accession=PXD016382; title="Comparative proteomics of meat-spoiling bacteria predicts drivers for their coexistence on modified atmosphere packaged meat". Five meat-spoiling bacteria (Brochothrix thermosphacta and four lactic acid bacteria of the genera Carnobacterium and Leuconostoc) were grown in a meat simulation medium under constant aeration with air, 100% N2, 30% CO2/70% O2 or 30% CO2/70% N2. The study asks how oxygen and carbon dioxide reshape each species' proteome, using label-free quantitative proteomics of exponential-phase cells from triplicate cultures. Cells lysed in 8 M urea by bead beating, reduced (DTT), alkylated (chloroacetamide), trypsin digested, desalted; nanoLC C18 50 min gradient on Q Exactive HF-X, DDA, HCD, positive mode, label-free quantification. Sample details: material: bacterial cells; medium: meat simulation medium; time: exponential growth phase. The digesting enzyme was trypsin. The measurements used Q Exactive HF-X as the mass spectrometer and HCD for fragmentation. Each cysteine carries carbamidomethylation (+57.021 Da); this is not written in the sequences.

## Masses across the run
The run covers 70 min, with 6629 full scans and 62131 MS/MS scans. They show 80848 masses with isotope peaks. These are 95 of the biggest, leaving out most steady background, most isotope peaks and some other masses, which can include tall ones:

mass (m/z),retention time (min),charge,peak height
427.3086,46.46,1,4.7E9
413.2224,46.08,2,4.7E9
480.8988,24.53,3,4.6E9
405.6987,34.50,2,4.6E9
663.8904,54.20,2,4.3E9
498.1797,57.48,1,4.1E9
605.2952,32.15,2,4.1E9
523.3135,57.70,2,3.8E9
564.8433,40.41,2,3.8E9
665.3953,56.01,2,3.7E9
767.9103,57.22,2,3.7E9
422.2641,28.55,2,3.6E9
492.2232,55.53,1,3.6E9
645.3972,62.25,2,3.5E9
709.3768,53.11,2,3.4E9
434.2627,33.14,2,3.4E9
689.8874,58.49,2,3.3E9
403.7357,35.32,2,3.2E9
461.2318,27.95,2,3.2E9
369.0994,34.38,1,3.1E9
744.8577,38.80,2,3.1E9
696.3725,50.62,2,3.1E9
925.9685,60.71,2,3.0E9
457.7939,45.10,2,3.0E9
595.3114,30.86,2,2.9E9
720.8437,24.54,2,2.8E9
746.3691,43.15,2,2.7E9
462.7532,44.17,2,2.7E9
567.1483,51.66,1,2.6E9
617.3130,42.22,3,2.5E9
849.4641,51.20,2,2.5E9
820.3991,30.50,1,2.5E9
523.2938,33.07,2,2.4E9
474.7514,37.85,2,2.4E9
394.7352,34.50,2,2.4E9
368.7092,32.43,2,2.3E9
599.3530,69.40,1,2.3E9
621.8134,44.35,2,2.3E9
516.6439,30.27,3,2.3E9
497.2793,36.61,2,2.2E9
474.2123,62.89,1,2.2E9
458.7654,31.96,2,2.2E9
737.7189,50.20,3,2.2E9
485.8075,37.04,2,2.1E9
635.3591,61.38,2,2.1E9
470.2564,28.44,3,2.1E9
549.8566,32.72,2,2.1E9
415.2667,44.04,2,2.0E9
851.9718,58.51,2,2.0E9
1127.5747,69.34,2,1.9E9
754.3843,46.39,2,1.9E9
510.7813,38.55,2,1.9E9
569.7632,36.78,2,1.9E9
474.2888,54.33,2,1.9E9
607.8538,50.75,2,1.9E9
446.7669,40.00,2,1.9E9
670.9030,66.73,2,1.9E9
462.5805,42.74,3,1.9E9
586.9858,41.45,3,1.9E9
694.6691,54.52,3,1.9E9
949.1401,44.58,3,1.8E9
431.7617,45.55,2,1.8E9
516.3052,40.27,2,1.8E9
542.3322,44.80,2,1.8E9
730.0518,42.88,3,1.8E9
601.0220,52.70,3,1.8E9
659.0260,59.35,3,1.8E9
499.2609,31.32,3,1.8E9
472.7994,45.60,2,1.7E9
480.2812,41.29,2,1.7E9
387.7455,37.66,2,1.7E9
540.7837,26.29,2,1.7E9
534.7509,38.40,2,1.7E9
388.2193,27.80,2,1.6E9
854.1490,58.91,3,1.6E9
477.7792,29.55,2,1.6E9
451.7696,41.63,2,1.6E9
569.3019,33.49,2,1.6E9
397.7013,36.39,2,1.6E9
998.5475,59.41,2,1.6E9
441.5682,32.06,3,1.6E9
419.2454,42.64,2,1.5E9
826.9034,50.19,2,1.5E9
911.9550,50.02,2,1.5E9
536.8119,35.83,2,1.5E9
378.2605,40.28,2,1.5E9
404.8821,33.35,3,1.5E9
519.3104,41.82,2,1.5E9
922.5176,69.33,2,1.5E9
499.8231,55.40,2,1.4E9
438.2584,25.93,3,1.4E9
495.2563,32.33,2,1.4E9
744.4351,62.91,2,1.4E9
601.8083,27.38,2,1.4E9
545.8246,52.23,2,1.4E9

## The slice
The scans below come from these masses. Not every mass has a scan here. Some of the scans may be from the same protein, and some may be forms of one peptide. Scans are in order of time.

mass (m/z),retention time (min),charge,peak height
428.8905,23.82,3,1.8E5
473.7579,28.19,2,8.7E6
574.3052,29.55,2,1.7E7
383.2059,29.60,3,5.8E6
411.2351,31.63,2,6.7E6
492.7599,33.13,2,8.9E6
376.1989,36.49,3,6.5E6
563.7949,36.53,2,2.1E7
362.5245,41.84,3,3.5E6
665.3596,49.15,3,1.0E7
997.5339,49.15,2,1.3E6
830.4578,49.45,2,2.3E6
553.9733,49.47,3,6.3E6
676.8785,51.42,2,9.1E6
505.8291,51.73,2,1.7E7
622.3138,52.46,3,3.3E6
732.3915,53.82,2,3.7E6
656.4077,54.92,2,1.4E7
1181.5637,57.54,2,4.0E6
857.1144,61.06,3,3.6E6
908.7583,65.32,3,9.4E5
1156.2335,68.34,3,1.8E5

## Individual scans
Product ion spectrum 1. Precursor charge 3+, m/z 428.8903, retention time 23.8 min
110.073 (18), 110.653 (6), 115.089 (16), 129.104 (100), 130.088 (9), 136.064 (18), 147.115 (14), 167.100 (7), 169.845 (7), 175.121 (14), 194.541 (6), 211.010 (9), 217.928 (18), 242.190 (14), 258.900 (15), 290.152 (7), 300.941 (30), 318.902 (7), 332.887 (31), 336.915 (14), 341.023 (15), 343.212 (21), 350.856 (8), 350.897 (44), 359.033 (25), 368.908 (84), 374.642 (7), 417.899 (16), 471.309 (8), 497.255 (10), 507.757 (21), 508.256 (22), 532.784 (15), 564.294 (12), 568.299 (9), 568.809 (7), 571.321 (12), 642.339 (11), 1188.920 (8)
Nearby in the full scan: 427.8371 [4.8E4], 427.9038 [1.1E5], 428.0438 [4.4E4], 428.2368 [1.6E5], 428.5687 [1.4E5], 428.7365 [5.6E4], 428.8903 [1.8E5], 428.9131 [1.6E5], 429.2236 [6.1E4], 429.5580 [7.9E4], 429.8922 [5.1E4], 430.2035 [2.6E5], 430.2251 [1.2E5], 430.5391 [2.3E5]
Fragment matches: -
Candidate peptides: unassigned

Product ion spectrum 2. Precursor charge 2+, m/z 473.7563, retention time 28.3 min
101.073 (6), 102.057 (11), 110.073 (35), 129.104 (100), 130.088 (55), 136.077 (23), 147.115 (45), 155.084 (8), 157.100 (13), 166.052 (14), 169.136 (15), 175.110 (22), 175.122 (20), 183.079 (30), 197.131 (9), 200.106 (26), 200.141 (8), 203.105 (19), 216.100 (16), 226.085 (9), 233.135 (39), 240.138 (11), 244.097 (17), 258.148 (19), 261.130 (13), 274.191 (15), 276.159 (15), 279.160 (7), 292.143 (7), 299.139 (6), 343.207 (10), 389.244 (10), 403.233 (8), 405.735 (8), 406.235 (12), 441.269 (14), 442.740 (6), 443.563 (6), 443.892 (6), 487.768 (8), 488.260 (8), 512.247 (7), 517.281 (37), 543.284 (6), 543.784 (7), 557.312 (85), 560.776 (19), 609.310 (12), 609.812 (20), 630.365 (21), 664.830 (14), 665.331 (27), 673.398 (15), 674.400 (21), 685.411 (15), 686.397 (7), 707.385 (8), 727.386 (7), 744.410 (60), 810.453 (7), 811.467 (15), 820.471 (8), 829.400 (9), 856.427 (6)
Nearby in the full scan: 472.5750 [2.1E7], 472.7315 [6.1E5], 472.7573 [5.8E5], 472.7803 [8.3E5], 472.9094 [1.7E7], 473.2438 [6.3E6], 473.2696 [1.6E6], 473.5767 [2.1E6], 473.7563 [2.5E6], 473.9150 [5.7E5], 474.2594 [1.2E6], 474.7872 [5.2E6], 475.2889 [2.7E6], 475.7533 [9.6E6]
Fragment matches: {"175.122": "y1", "274.191": "y2", "403.233": "y3", "517.281": "y4", "630.365": "y5", "744.410": "y6", "203.105": "b2", "727.386": "y6-NH3", "299.139": "b3-H2O", "175.110": "a2", "102.057": "imm E"}
Candidate peptides:
1. TTNINEVR, probability 99%
From: Amino acid ABC transporter ATP-binding protein (RAK27_00095, A0AAW9JR61)

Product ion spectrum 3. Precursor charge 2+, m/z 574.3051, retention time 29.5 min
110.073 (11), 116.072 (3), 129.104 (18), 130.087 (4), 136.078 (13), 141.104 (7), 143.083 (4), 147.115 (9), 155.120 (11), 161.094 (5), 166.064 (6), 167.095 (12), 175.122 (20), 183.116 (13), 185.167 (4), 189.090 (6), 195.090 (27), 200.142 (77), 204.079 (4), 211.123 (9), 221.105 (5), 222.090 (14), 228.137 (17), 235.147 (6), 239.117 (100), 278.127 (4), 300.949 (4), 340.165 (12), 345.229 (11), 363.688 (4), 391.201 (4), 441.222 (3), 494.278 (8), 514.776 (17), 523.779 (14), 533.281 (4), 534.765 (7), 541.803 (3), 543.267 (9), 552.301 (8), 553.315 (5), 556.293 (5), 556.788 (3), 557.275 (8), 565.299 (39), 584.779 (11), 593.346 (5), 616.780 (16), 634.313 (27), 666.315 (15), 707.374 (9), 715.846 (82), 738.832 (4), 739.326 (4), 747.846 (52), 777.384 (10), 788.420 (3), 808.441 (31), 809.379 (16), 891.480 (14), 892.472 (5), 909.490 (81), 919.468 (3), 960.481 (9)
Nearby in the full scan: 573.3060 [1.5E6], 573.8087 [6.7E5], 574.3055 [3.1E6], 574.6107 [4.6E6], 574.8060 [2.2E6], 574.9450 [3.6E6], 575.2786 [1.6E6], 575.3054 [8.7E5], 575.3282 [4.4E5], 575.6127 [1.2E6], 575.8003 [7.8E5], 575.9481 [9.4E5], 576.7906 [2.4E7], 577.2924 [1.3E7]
Fragment matches: {"175.122": "y1", "494.278": "y4", "593.346": "y5", "808.441": "y7", "909.490": "y8", "523.779": "y9(2+)", "239.117": "b2", "340.165": "b3", "891.480": "y8-H2O", "892.472": "y8-NH3", "514.776": "y9-H2O(2+)", "221.105": "b2-H2O", "809.379": "b8-NH3", "211.123": "a2", "565.299": "parent-H2O(2+)", "110.073": "imm H"}
Candidate peptides:
1. THTTNVATFR, probability 99%
From: asparaginase (RAK27_02525, A0AAW9JQD2)

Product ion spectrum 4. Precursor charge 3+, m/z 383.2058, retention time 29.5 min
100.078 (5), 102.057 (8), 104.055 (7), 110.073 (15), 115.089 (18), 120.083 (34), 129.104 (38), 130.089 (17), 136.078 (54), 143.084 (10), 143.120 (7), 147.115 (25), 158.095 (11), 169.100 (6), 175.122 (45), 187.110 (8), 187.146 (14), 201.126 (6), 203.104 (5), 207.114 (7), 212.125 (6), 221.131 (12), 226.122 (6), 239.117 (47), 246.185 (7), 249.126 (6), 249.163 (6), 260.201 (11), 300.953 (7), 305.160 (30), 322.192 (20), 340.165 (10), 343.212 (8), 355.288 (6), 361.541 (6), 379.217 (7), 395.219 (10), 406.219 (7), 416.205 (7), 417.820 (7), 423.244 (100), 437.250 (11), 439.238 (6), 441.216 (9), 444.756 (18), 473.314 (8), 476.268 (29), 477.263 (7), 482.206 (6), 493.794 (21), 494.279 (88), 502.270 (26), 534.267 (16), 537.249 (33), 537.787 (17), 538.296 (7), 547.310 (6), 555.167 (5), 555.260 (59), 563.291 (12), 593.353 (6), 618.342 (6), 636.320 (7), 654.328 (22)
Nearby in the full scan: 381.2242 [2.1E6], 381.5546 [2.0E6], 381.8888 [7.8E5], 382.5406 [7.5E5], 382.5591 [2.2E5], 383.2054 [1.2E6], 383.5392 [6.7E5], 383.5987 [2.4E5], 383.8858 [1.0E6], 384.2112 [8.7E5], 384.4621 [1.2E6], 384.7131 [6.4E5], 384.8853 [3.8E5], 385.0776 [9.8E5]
Same neutral mass as scan 3, in a different charge state and at about the same time. The peaks in common include that scan's b2, b3, y1, y4 and y5.
Fragment matches: {"175.122": "y1", "322.192": "y2", "423.244": "y3", "212.125": "y3(2+)", "494.279": "y4", "593.353": "y5", "239.117": "b2", "340.165": "b3", "441.216": "b4", "555.260": "b5", "654.328": "b6", "158.095": "y1-NH3", "406.219": "y3-NH3", "476.268": "y4-H2O", "537.249": "b5-H2O", "636.320": "b6-H2O", "110.073": "imm H", "120.083": "imm F"}
Candidate peptides:
1. THTTNVATFR, probability 99%
From: asparaginase (RAK27_02525, A0AAW9JQD2)

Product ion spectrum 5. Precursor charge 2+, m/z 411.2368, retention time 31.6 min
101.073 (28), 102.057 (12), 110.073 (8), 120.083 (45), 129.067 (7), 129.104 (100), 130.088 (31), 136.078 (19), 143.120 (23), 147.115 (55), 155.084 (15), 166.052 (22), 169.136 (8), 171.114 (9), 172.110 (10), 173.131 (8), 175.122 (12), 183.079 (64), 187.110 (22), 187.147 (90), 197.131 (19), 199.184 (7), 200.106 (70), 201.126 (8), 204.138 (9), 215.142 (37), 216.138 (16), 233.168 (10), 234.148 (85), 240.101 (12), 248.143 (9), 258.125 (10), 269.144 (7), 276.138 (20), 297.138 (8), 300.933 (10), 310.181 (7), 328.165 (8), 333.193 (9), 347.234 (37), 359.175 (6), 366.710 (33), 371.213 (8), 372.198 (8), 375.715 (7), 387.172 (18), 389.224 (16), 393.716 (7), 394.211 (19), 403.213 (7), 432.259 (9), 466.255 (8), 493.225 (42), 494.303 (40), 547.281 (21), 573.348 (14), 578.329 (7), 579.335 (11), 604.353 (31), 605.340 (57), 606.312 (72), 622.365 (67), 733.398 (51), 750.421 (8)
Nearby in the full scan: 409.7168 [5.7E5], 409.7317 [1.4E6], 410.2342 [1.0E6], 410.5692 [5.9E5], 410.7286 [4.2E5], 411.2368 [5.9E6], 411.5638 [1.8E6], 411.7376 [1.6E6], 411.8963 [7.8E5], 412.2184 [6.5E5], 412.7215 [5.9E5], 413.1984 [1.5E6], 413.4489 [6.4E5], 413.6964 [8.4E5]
Fragment matches: {"147.115": "y1", "234.148": "y2", "347.234": "y3", "494.303": "y4", "622.365": "y5", "750.421": "y6", "375.715": "y6(2+)", "200.106": "b2", "328.165": "b3", "129.104": "y1-H2O", "130.088": "y1-NH3", "216.138": "y2-H2O", "604.353": "y5-H2O", "605.340": "y5-NH3", "733.398": "y6-NH3", "366.710": "y6-H2O(2+)", "183.079": "b2-NH3", "172.110": "a2", "173.131": "LS-CO internal", "201.126": "LS internal", "248.143": "QF-CO internal", "276.138": "QF internal", "389.224": "QFL internal", "101.073": "imm Q", "120.083": "imm F"}
Candidate peptides:
1. AQQFLSK, probability 99%
From: Amino acid ABC transporter ATP-binding protein (RAK27_00095, A0AAW9JR61)

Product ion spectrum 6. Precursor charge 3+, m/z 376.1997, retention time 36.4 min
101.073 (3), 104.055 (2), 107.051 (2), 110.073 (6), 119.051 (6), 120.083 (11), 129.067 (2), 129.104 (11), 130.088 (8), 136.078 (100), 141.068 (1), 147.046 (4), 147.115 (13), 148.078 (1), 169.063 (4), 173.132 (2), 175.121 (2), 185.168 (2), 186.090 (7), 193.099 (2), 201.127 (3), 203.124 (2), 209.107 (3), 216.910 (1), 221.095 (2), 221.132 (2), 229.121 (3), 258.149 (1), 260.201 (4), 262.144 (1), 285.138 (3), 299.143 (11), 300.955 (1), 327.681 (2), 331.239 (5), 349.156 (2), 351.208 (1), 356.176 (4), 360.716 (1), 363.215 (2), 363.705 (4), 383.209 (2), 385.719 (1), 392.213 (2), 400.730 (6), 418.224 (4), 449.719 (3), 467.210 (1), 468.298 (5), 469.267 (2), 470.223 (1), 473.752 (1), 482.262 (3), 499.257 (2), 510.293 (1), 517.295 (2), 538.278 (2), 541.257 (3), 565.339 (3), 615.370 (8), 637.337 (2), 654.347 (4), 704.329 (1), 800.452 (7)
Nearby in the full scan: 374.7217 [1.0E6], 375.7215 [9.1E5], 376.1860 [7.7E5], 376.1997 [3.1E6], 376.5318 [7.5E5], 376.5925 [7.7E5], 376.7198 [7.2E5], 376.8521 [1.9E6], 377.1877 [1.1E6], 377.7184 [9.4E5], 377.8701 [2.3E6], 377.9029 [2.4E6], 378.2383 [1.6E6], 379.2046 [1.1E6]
Fragment matches: {"147.115": "y1", "260.201": "y2", "331.239": "y3", "468.298": "y4", "615.370": "y5", "800.452": "y7", "400.730": "y7(2+)", "482.262": "y8(2+)", "129.104": "y1-H2O", "130.088": "y1-NH3", "363.705": "y6-NH3(2+)", "392.213": "y7-NH3(2+)", "473.752": "y8-NH3(2+)", "299.143": "a2", "186.090": "GQ internal", "193.099": "YG-CO internal", "209.107": "HA internal", "221.095": "YG internal", "285.138": "FH internal", "349.156": "YGQ internal", "356.176": "FHA internal", "470.223": "GQFH internal", "101.073": "imm Q", "110.073": "imm H", "120.083": "imm F", "136.078": "imm Y"}
Candidate peptides:
1. YYGQFHALK, probability 99%
From: Amino acid ABC transporter ATP-binding protein (RAK27_00095, A0AAW9JR61)

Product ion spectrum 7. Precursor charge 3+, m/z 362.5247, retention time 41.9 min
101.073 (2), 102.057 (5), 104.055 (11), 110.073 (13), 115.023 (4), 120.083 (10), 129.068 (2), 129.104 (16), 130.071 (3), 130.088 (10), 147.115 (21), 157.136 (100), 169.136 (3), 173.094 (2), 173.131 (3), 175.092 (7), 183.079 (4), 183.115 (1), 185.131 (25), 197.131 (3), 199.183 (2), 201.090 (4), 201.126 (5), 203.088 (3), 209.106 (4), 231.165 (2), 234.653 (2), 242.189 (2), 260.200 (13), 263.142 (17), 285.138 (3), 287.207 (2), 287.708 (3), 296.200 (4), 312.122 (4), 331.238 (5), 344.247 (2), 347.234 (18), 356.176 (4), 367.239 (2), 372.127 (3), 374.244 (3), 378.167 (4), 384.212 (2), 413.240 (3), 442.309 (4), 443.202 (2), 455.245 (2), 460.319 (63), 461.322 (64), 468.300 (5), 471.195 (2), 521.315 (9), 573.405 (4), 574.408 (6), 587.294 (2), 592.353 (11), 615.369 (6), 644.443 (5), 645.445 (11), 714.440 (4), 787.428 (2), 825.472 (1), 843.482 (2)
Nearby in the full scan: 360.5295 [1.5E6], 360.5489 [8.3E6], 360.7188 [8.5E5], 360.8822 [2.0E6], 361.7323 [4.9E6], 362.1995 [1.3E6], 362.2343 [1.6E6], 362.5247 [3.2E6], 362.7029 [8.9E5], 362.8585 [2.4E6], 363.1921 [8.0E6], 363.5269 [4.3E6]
Fragment matches: {"147.115": "y1", "260.200": "y2", "331.238": "y3", "468.300": "y4", "234.653": "y4(2+)", "615.369": "y5", "471.195": "b4", "378.167": "b6(2+)", "129.104": "y1-H2O", "130.088": "y1-NH3", "242.189": "y2-H2O", "110.073": "imm H", "120.083": "imm F"}
Candidate peptides:
1. YYGSFHALK, probability 99%
From: a variant or close relative of Amino acid ABC transporter ATP-binding protein (RAK27_00095, A0AAW9JR61)

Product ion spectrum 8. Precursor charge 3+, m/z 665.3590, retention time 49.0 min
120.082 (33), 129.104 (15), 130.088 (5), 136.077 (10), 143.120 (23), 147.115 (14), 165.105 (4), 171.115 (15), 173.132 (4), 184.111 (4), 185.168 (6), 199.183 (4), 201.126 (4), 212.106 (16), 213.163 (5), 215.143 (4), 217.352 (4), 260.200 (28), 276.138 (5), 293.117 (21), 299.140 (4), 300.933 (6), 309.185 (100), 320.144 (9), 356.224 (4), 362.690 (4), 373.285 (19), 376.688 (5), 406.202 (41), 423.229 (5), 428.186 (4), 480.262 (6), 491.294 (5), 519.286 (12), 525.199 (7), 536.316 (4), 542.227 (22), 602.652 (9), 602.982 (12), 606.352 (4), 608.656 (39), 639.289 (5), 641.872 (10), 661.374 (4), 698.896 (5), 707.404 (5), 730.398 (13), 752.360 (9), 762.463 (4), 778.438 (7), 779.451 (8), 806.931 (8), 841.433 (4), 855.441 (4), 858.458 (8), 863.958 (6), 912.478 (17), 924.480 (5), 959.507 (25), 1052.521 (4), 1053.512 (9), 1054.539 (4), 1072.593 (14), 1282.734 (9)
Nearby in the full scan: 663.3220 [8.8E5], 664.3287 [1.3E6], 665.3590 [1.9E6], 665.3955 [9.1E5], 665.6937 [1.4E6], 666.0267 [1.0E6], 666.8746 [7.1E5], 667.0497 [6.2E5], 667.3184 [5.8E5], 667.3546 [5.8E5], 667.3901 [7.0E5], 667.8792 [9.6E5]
Fragment matches: {"147.115": "y1", "423.229": "y3", "536.316": "y4", "730.398": "y6", "858.458": "y7", "959.507": "y8", "480.262": "y8(2+)", "1072.593": "y9", "1282.734": "y11", "641.872": "y11(2+)", "698.896": "y12(2+)", "806.931": "y14(2+)", "863.958": "y15(2+)", "912.478": "y16(2+)", "608.656": "y16(3+)", "171.115": "b2", "924.480": "b17(2+)", "129.104": "y1-H2O", "130.088": "y1-NH3", "406.202": "y3-NH3", "519.286": "y4-NH3", "841.433": "y7-NH3", "855.441": "y15-NH3(2+)", "143.120": "a2", "299.140": "PNS internal", "428.186": "PNSE internal", "542.227": "PNSEN internal", "120.082": "imm F"}
Candidate peptides:
1. VAPNSENPLLTQGHLFEK, probability 99%
From: asparaginase (RAK27_02525, A0AAW9JQD2)

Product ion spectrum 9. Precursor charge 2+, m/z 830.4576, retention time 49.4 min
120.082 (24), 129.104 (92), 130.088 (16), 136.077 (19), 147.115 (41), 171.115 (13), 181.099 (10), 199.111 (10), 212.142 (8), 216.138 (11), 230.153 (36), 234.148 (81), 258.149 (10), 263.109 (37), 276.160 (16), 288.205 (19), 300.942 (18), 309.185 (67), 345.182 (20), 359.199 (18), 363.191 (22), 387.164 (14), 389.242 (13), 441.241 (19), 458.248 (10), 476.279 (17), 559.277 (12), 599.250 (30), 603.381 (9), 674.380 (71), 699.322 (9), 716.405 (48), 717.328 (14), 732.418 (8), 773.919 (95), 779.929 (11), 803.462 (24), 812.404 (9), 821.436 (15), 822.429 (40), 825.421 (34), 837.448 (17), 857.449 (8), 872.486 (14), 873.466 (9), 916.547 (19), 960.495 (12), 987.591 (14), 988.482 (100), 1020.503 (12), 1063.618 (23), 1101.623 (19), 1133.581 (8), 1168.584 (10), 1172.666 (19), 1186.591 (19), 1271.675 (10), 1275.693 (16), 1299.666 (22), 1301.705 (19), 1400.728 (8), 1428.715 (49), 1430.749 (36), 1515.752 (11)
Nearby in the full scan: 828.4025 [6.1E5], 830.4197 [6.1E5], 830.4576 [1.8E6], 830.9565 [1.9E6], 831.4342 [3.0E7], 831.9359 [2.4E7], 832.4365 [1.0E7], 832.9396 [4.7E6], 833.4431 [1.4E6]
Fragment matches: {"147.115": "y1", "276.160": "y2", "389.242": "y3", "603.381": "y5", "732.418": "y6", "803.462": "y7", "916.547": "y8", "987.591": "y9", "1101.623": "y10", "1172.666": "y11", "1301.705": "y12", "1430.749": "y13", "779.929": "y14(2+)", "230.153": "b2", "359.199": "b3", "559.277": "b5", "857.449": "b8", "1271.675": "b12", "129.104": "y1-H2O", "130.088": "y1-NH3", "258.149": "y2-H2O", "212.142": "b2-H2O", "821.436": "parent-H2O(2+)"}
Candidate peptides:
1. TKEEANALAETLLEK, probability 99%
From: Amino acid ABC transporter ATP-binding protein (RAK27_00095, A0AAW9JR61)
Likely also present: DDRPDLLYPTLESK [z=2] - y2 234.148, y3 363.191, b3 387.164, y4 476.279, b5 599.250, y6 674.380, b7 825.421, y7 837.448, b8 988.482, y9 1063.618, b10 1186.591, y11 1275.693, b11 1299.666, b12 1428.715, b13 1515.752

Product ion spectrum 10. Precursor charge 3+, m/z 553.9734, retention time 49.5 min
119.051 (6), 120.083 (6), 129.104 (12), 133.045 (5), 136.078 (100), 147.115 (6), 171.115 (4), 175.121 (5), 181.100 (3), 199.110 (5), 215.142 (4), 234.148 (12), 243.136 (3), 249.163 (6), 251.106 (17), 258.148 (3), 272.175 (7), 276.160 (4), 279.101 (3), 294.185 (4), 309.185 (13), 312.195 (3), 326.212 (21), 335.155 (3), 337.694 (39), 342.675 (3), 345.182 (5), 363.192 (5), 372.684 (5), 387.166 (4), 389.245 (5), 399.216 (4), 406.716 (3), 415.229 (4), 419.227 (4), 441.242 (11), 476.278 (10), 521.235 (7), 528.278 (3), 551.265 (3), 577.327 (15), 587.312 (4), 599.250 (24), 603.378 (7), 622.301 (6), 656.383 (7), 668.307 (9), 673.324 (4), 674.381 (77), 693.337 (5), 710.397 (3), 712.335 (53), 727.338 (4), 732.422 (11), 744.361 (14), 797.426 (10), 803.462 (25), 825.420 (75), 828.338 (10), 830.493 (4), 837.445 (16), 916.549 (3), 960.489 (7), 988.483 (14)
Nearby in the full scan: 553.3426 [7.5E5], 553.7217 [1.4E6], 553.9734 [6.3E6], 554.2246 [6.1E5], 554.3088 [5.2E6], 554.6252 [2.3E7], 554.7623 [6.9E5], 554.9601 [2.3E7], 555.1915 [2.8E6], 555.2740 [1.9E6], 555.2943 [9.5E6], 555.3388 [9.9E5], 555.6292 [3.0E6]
The same neutral mass as scan 9, in a different charge state and at about the same time. Shared peaks include that scan's y1, y2, y3, y5, y6, y7 and y8.
Fragment matches: {"147.115": "y1", "276.160": "y2", "389.245": "y3", "603.378": "y5", "732.422": "y6", "803.462": "y7", "916.549": "y8", "673.324": "b6", "744.361": "b7", "372.684": "b7(2+)", "129.104": "y1-H2O", "258.148": "y2-H2O", "727.338": "b7-NH3"}
Candidate peptides:
1. TKEEANALAETLLEK, probability 90%
From: Amino acid ABC transporter ATP-binding protein (RAK27_00095, A0AAW9JR61)
Likely also present: DDRPDLLYPTLESK [z=3] - y2 234.148, y3 363.192, b3 387.166, y4 476.278, y5 577.327, b5 599.250, y6 674.381, b6 712.335, b7 825.420, y7 837.445, b8 988.483

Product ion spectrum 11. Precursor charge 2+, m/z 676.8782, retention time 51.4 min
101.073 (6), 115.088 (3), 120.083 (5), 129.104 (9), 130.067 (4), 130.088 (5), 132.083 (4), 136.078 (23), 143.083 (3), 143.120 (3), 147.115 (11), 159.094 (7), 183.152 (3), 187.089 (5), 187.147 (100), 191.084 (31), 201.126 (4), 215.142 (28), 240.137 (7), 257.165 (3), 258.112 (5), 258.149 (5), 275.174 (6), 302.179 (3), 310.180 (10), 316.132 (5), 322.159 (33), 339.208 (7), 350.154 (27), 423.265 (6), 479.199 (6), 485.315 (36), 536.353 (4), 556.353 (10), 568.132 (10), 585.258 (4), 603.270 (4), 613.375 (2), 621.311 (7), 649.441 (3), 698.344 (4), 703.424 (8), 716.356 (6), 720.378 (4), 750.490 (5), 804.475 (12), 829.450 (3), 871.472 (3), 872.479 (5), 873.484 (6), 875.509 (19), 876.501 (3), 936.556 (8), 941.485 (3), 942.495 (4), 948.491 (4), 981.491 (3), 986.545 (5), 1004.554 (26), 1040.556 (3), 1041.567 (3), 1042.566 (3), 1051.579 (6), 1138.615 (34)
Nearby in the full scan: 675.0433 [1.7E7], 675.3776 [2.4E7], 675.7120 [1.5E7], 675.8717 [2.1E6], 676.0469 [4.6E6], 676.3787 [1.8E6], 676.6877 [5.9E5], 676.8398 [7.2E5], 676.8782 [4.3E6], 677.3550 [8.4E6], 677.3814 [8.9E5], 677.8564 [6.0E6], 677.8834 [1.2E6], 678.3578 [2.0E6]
Fragment matches: {"147.115": "y1", "310.180": "y2", "423.265": "y3", "536.353": "y4", "649.441": "y5", "750.490": "y6", "936.556": "y8", "1051.579": "y9", "1138.615": "y10", "215.142": "b2", "302.179": "b3", "603.270": "b6", "129.104": "y1-H2O", "130.088": "y1-NH3", "585.258": "b6-H2O", "187.147": "a2", "136.078": "imm Y"}
Candidate peptides:
1. TLSDGETLLIYK, probability 99%
From: Excisionase family DNA-binding protein (RAK27_06240, A0AAW9K4R5)
Likely also present: YWEATFAPIQK [z=2] - y2 275.174, b2 350.154, b3 479.199, y4 485.315, y5 556.353, y6 703.424, y7 804.475, y8 875.509, y9 1004.554

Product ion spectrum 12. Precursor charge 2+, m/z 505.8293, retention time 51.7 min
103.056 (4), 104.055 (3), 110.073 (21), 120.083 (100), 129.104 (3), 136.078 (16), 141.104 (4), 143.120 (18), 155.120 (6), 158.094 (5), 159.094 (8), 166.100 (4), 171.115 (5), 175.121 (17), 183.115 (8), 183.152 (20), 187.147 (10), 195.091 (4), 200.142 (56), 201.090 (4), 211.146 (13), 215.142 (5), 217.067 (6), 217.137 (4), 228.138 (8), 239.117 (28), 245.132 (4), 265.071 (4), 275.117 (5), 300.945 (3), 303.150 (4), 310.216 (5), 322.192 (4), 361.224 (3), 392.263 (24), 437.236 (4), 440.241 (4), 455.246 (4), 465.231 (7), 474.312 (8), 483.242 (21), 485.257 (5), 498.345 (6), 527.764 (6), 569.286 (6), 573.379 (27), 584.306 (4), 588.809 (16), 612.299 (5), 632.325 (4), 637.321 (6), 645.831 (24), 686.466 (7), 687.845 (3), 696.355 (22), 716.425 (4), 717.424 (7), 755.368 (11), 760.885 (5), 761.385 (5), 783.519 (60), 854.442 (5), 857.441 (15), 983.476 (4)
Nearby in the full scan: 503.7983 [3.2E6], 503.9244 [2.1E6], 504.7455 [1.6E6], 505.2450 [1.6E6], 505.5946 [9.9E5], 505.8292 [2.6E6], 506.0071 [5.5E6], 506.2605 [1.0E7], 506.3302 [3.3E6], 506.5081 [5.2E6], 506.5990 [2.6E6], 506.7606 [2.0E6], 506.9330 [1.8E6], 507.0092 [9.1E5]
Fragment matches: {"175.121": "y1", "361.224": "y3", "474.312": "y4", "573.379": "y5", "686.466": "y6", "783.519": "y7", "392.263": "y7(2+)", "228.138": "b2", "158.094": "y1-NH3", "200.142": "a2", "310.216": "PIV internal"}
Candidate peptides:
1. NIPIVLVSR, probability 99%
From: asparaginase (RAK27_02525, A0AAW9JQD2)
Likely also present: HTPFFTNYRPQFYFR [z=4] - b2 239.117, y2 322.192, b4 483.242, y3 485.257, y4 632.325, y6 857.441

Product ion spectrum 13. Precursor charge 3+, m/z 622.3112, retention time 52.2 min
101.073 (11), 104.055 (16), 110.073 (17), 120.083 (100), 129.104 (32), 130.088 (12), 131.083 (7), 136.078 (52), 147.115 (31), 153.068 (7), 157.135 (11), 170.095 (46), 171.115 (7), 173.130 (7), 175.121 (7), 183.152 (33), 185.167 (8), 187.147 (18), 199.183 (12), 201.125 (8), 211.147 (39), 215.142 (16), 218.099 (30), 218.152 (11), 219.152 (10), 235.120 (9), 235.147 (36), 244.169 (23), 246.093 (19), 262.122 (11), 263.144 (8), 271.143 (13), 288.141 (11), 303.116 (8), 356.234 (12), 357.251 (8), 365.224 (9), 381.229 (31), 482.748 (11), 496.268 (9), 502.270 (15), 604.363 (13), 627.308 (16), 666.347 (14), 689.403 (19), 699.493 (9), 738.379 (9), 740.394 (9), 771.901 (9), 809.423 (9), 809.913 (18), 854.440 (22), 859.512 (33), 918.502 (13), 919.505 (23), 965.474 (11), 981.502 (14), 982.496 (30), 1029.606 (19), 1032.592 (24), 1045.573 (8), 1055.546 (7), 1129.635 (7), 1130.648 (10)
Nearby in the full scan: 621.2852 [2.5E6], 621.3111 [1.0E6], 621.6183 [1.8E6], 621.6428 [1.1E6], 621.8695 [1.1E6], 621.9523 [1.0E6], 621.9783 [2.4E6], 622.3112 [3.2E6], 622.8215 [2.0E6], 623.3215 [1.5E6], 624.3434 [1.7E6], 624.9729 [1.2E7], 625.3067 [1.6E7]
Fragment matches: {"147.115": "y1", "381.229": "y3", "918.502": "y7", "1055.546": "y8", "246.093": "b2", "303.116": "b3", "129.104": "y1-H2O", "130.088": "y1-NH3", "218.099": "a2", "288.141": "GMV internal", "101.073": "imm Q", "104.055": "imm M", "110.073": "imm H", "120.083": "imm F", "136.078": "imm Y", "919.505": "y7 13C"}
Candidate peptides:
1. NMGMVFQHFNLYPHK picked at isotope +2, probability 65%
From: Amino acid ABC transporter ATP-binding protein (RAK27_00095, A0AAW9JR61), if the peptide is right

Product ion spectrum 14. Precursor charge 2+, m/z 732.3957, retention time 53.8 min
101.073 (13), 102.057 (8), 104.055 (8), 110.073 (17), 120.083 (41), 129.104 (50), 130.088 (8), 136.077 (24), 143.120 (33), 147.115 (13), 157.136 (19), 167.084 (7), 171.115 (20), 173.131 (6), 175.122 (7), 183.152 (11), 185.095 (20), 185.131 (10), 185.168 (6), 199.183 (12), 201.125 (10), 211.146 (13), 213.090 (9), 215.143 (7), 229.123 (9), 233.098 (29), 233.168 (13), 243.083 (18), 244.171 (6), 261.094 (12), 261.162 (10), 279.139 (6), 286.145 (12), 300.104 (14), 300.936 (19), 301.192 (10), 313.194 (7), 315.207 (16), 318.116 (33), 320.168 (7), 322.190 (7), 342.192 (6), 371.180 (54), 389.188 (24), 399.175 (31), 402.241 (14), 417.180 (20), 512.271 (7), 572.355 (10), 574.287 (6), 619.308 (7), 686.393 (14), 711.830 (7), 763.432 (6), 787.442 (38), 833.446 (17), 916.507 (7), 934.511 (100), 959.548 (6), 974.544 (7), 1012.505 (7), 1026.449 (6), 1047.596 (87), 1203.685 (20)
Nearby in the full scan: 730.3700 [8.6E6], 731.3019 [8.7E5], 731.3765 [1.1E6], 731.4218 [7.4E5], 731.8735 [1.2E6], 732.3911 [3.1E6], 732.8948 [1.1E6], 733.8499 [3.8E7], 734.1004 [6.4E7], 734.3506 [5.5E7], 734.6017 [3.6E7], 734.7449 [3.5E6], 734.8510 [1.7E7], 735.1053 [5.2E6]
Fragment matches: {"147.115": "y1", "244.171": "y2", "301.192": "y3", "402.241": "y4", "572.355": "y6", "686.393": "y7", "787.442": "y8", "934.511": "y9", "1047.596": "y10", "1203.685": "y12", "261.094": "b2", "318.116": "b3", "417.180": "b4", "129.104": "y1-H2O", "130.088": "y1-NH3", "916.507": "y9-H2O", "243.083": "b2-H2O", "300.104": "b3-H2O", "399.175": "b4-H2O", "102.057": "a1", "233.098": "a2", "389.188": "a4", "143.120": "GL-CO internal", "171.115": "GL internal", "215.143": "LT internal", "233.168": "IF-CO internal", "261.162": "IF internal", "104.055": "imm M", "120.083": "imm F"}
Candidate peptides:
1. EMGVIFTNGLTGPK, probability 99%
From: asparaginase (RAK27_02525, A0AAW9JQD2)

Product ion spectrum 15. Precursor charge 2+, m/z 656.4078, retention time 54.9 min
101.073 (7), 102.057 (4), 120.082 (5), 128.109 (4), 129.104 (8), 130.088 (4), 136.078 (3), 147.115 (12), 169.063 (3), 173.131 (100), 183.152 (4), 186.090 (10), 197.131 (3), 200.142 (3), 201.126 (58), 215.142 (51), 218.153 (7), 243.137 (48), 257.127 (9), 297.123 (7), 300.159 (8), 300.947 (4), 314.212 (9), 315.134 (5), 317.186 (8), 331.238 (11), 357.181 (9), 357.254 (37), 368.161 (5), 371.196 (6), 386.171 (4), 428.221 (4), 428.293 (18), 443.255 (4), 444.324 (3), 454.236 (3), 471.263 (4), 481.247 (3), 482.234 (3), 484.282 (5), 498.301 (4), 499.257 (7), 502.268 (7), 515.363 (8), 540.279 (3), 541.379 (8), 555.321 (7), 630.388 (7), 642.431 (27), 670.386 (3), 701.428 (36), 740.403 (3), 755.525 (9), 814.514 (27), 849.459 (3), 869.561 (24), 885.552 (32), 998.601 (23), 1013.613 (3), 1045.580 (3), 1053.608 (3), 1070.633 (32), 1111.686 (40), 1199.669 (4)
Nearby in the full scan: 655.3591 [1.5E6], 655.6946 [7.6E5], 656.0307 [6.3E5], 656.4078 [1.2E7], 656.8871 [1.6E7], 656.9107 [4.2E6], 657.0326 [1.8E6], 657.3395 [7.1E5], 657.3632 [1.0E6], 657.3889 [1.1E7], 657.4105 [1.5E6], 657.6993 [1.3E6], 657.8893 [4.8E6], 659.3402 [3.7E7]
Fragment matches: {"147.115": "y1", "357.254": "y3", "428.293": "y4", "541.379": "y5", "642.431": "y6", "869.561": "y8", "998.601": "y9", "1111.686": "y10", "201.126": "b2", "314.212": "b3", "443.255": "b4", "670.386": "b6", "129.104": "y1-H2O", "130.088": "y1-NH3", "540.279": "b5-NH3", "173.131": "a2", "197.131": "IT-H2O internal", "215.142": "IT internal", "357.181": "LEN internal", "102.057": "imm E"}
Candidate peptides:
1. TVLENITLAPIK, probability 99%
From: Amino acid ABC transporter ATP-binding protein (RAK27_00095, A0AAW9JR61)
Likely also present: LEGQAIADAILAK [z=2] - y2 218.153, b2 243.137, b3 300.159, y3 331.238, b4 428.221, y4 444.324, b5 499.257, y5 515.363, y6 630.388, y7 701.428, y8 814.514, y9 885.552, y10 1013.613, y11 1070.633

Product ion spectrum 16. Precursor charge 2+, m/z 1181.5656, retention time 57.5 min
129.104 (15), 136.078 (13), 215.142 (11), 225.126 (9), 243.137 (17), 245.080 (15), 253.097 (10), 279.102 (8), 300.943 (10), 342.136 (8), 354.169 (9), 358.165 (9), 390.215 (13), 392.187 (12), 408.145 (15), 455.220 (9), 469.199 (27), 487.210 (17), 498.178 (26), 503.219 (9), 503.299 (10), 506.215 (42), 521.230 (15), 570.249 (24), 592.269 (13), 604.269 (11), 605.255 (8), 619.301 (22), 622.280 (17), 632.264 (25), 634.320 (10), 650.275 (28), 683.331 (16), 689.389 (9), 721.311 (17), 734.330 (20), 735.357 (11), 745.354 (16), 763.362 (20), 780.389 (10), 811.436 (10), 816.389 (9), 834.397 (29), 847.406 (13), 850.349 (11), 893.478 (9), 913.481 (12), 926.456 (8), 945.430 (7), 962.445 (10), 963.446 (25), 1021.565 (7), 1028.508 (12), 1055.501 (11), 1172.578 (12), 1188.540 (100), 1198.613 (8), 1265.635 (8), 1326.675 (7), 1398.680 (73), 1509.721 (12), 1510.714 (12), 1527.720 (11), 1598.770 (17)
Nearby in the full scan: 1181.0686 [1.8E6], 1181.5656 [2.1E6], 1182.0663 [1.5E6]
Fragment matches: {"506.215": "y4", "619.301": "y5", "734.330": "y6", "962.445": "y8", "1188.540": "y10", "1398.680": "y12", "1527.720": "y13", "1598.770": "y14", "243.137": "b2", "487.210": "b4", "650.275": "b5", "763.362": "b6", "834.397": "b7", "963.446": "b8", "245.080": "y2-H2O", "1509.721": "y13-H2O", "225.126": "b2-H2O", "354.169": "b3-H2O", "469.199": "b4-H2O", "632.264": "b5-H2O", "745.354": "b6-H2O", "816.389": "b7-H2O", "945.430": "b8-H2O", "215.142": "a2", "622.280": "a5", "279.102": "DY internal", "342.136": "PED internal", "358.165": "LED internal", "392.187": "DYL internal", "408.145": "EDY internal", "455.220": "IPED internal", "521.230": "LEDY internal", "570.249": "PEDID internal", "683.331": "PEDIDI internal", "136.078": "imm Y", "1510.714": "y13-H2O 13C"}
Candidate peptides:
1. ELEDYLAEPIPEDIDIKDED picked at isotope +1, probability 99%
From: Excisionase family DNA-binding protein (RAK27_06240, A0AAW9K4R5)

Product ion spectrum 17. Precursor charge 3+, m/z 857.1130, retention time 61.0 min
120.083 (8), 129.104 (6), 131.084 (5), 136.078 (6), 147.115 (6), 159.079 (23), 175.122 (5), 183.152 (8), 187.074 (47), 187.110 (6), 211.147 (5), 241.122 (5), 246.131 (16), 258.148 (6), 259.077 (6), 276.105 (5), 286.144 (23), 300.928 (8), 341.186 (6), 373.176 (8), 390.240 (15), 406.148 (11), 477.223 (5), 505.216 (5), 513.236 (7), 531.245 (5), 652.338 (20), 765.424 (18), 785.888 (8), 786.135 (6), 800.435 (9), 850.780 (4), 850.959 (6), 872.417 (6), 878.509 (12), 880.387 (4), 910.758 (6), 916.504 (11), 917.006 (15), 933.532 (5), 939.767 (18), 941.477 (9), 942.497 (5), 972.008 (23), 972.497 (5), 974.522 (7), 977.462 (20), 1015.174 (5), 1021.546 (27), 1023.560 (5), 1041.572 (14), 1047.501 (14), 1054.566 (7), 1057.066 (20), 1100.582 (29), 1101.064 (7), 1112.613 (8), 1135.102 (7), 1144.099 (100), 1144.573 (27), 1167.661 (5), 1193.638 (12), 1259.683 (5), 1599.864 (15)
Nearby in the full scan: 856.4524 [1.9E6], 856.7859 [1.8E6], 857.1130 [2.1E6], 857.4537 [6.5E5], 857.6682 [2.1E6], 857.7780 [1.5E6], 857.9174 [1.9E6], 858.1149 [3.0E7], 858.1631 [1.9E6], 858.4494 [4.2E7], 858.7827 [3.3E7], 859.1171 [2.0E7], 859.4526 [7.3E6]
Fragment matches: {"147.115": "y1", "941.477": "y8", "1054.566": "y9", "129.104": "y1-H2O", "246.131": "a2"}
Candidate peptides:
1. CINGLEDITEGSLLINDIDLHSK, probability 60%
From: Amino acid ABC transporter ATP-binding protein (RAK27_00095, A0AAW9JR61), if the peptide is right

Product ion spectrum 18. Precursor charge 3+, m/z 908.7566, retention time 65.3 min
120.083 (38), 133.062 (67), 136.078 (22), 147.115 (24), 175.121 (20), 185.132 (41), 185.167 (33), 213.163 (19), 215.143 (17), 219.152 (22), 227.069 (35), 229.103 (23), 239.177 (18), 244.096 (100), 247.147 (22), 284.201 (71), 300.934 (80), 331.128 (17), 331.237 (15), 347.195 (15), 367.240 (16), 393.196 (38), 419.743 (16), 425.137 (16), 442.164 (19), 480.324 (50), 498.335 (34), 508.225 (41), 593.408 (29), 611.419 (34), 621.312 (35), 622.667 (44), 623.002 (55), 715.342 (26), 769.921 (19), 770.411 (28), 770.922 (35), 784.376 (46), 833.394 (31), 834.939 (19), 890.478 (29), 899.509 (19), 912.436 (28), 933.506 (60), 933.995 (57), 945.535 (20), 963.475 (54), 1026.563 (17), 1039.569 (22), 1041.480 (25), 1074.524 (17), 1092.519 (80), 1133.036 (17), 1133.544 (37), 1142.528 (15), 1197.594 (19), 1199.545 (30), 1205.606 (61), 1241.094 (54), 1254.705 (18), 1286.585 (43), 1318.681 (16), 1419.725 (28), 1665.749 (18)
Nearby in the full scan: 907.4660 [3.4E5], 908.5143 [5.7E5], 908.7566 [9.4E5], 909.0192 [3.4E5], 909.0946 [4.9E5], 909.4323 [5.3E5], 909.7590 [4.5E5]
Fragment matches: {"175.121": "y1", "393.196": "y3", "508.225": "y4", "621.312": "y5", "784.376": "y6", "912.436": "y7", "1041.480": "y8", "1142.528": "y9", "1199.545": "y10", "1286.585": "y11", "833.394": "y14(2+)", "1241.094": "y21(2+)", "244.096": "b2", "331.128": "b3", "227.069": "b2-NH3", "442.164": "b4-H2O", "136.078": "imm Y"}
Candidate peptides:
1. DQSEMQNLIHELSGTEQYIDSMR, probability 99%
From: histidine kinase (RAK27_14205, A0AAW9K1T1)

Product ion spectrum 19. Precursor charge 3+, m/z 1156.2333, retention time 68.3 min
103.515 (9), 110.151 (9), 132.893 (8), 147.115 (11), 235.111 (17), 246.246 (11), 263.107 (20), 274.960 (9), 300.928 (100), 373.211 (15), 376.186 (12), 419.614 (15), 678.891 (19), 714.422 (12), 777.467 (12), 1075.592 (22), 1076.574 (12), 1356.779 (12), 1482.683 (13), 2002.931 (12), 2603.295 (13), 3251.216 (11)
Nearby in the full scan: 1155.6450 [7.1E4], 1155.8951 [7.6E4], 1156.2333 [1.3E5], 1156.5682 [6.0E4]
Fragment matches: -
Candidate peptides: unknown

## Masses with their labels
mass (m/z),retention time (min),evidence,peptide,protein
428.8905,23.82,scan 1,unknown,-
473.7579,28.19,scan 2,TTNINEVR,Amino acid ABC transporter ATP-binding protein (A0AAW9JR61)
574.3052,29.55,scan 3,THTTNVATFR,asparaginase (A0AAW9JQD2)
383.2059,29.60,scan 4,THTTNVATFR,asparaginase (A0AAW9JQD2)
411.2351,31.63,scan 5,AQQFLSK,Amino acid ABC transporter ATP-binding protein (A0AAW9JR61)
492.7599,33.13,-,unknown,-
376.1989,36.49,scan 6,YYGQFHALK,Amino acid ABC transporter ATP-binding protein (A0AAW9JR61)
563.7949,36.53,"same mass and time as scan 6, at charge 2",YYGQFHALK,Amino acid ABC transporter ATP-binding protein (A0AAW9JR61)
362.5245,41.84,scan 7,YYGSFHALK,a variant or close relative of Amino acid ABC transporter ATP-binding protein (A0AAW9JR61)
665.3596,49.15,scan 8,VAPNSENPLLTQGHLFEK,asparaginase (A0AAW9JQD2)
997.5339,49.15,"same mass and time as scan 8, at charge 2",VAPNSENPLLTQGHLFEK,asparaginase (A0AAW9JQD2)
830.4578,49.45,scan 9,TKEEANALAETLLEK,Amino acid ABC transporter ATP-binding protein (A0AAW9JR61)
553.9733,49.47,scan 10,TKEEANALAETLLEK,Amino acid ABC transporter ATP-binding protein (A0AAW9JR61)
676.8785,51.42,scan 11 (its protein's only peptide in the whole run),TLSDGETLLIYK,Excisionase family DNA-binding protein (A0AAW9K4R5) (rests on one peptide)
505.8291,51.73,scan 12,NIPIVLVSR,asparaginase (A0AAW9JQD2)
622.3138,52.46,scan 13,NMGMVFQHFNLYPHK picked at isotope +2 (uncertain),"Amino acid ABC transporter ATP-binding protein (A0AAW9JR61), if the peptide is right"
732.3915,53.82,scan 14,EMGVIFTNGLTGPK,asparaginase (A0AAW9JQD2)
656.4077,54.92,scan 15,TVLENITLAPIK,Amino acid ABC transporter ATP-binding protein (A0AAW9JR61)
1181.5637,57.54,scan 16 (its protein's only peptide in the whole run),ELEDYLAEPIPEDIDIKDED picked at isotope +1,Excisionase family DNA-binding protein (A0AAW9K4R5) (rests on one peptide)
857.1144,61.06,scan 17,CINGLEDITEGSLLINDIDLHSK (uncertain),"Amino acid ABC transporter ATP-binding protein (A0AAW9JR61), if the peptide is right"
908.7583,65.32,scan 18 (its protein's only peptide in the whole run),DQSEMQNLIHELSGTEQYIDSMR,histidine kinase (A0AAW9K1T1) (rests on one peptide)
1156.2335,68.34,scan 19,unknown,-

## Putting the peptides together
- Scans 2, 5, 6, 7, 9, 10 and 15: 6 peptides of Amino acid ABC transporter ATP-binding protein (RAK27_00095, A0AAW9JR61) or of its close relatives. Scans 13 and 17 may belong here too.
- Scans 3, 4, 8, 12 and 14: 4 peptides of asparaginase (RAK27_02525, A0AAW9JQD2). These scans cover residues 24-41, 162-171, 257-265 and 286-299 of its 322 residues.
- Scans 11 and 16: 2 peptides of Excisionase family DNA-binding protein (RAK27_06240, A0AAW9K4R5). These scans cover residues 30-41 and 57-76 of its 76 residues.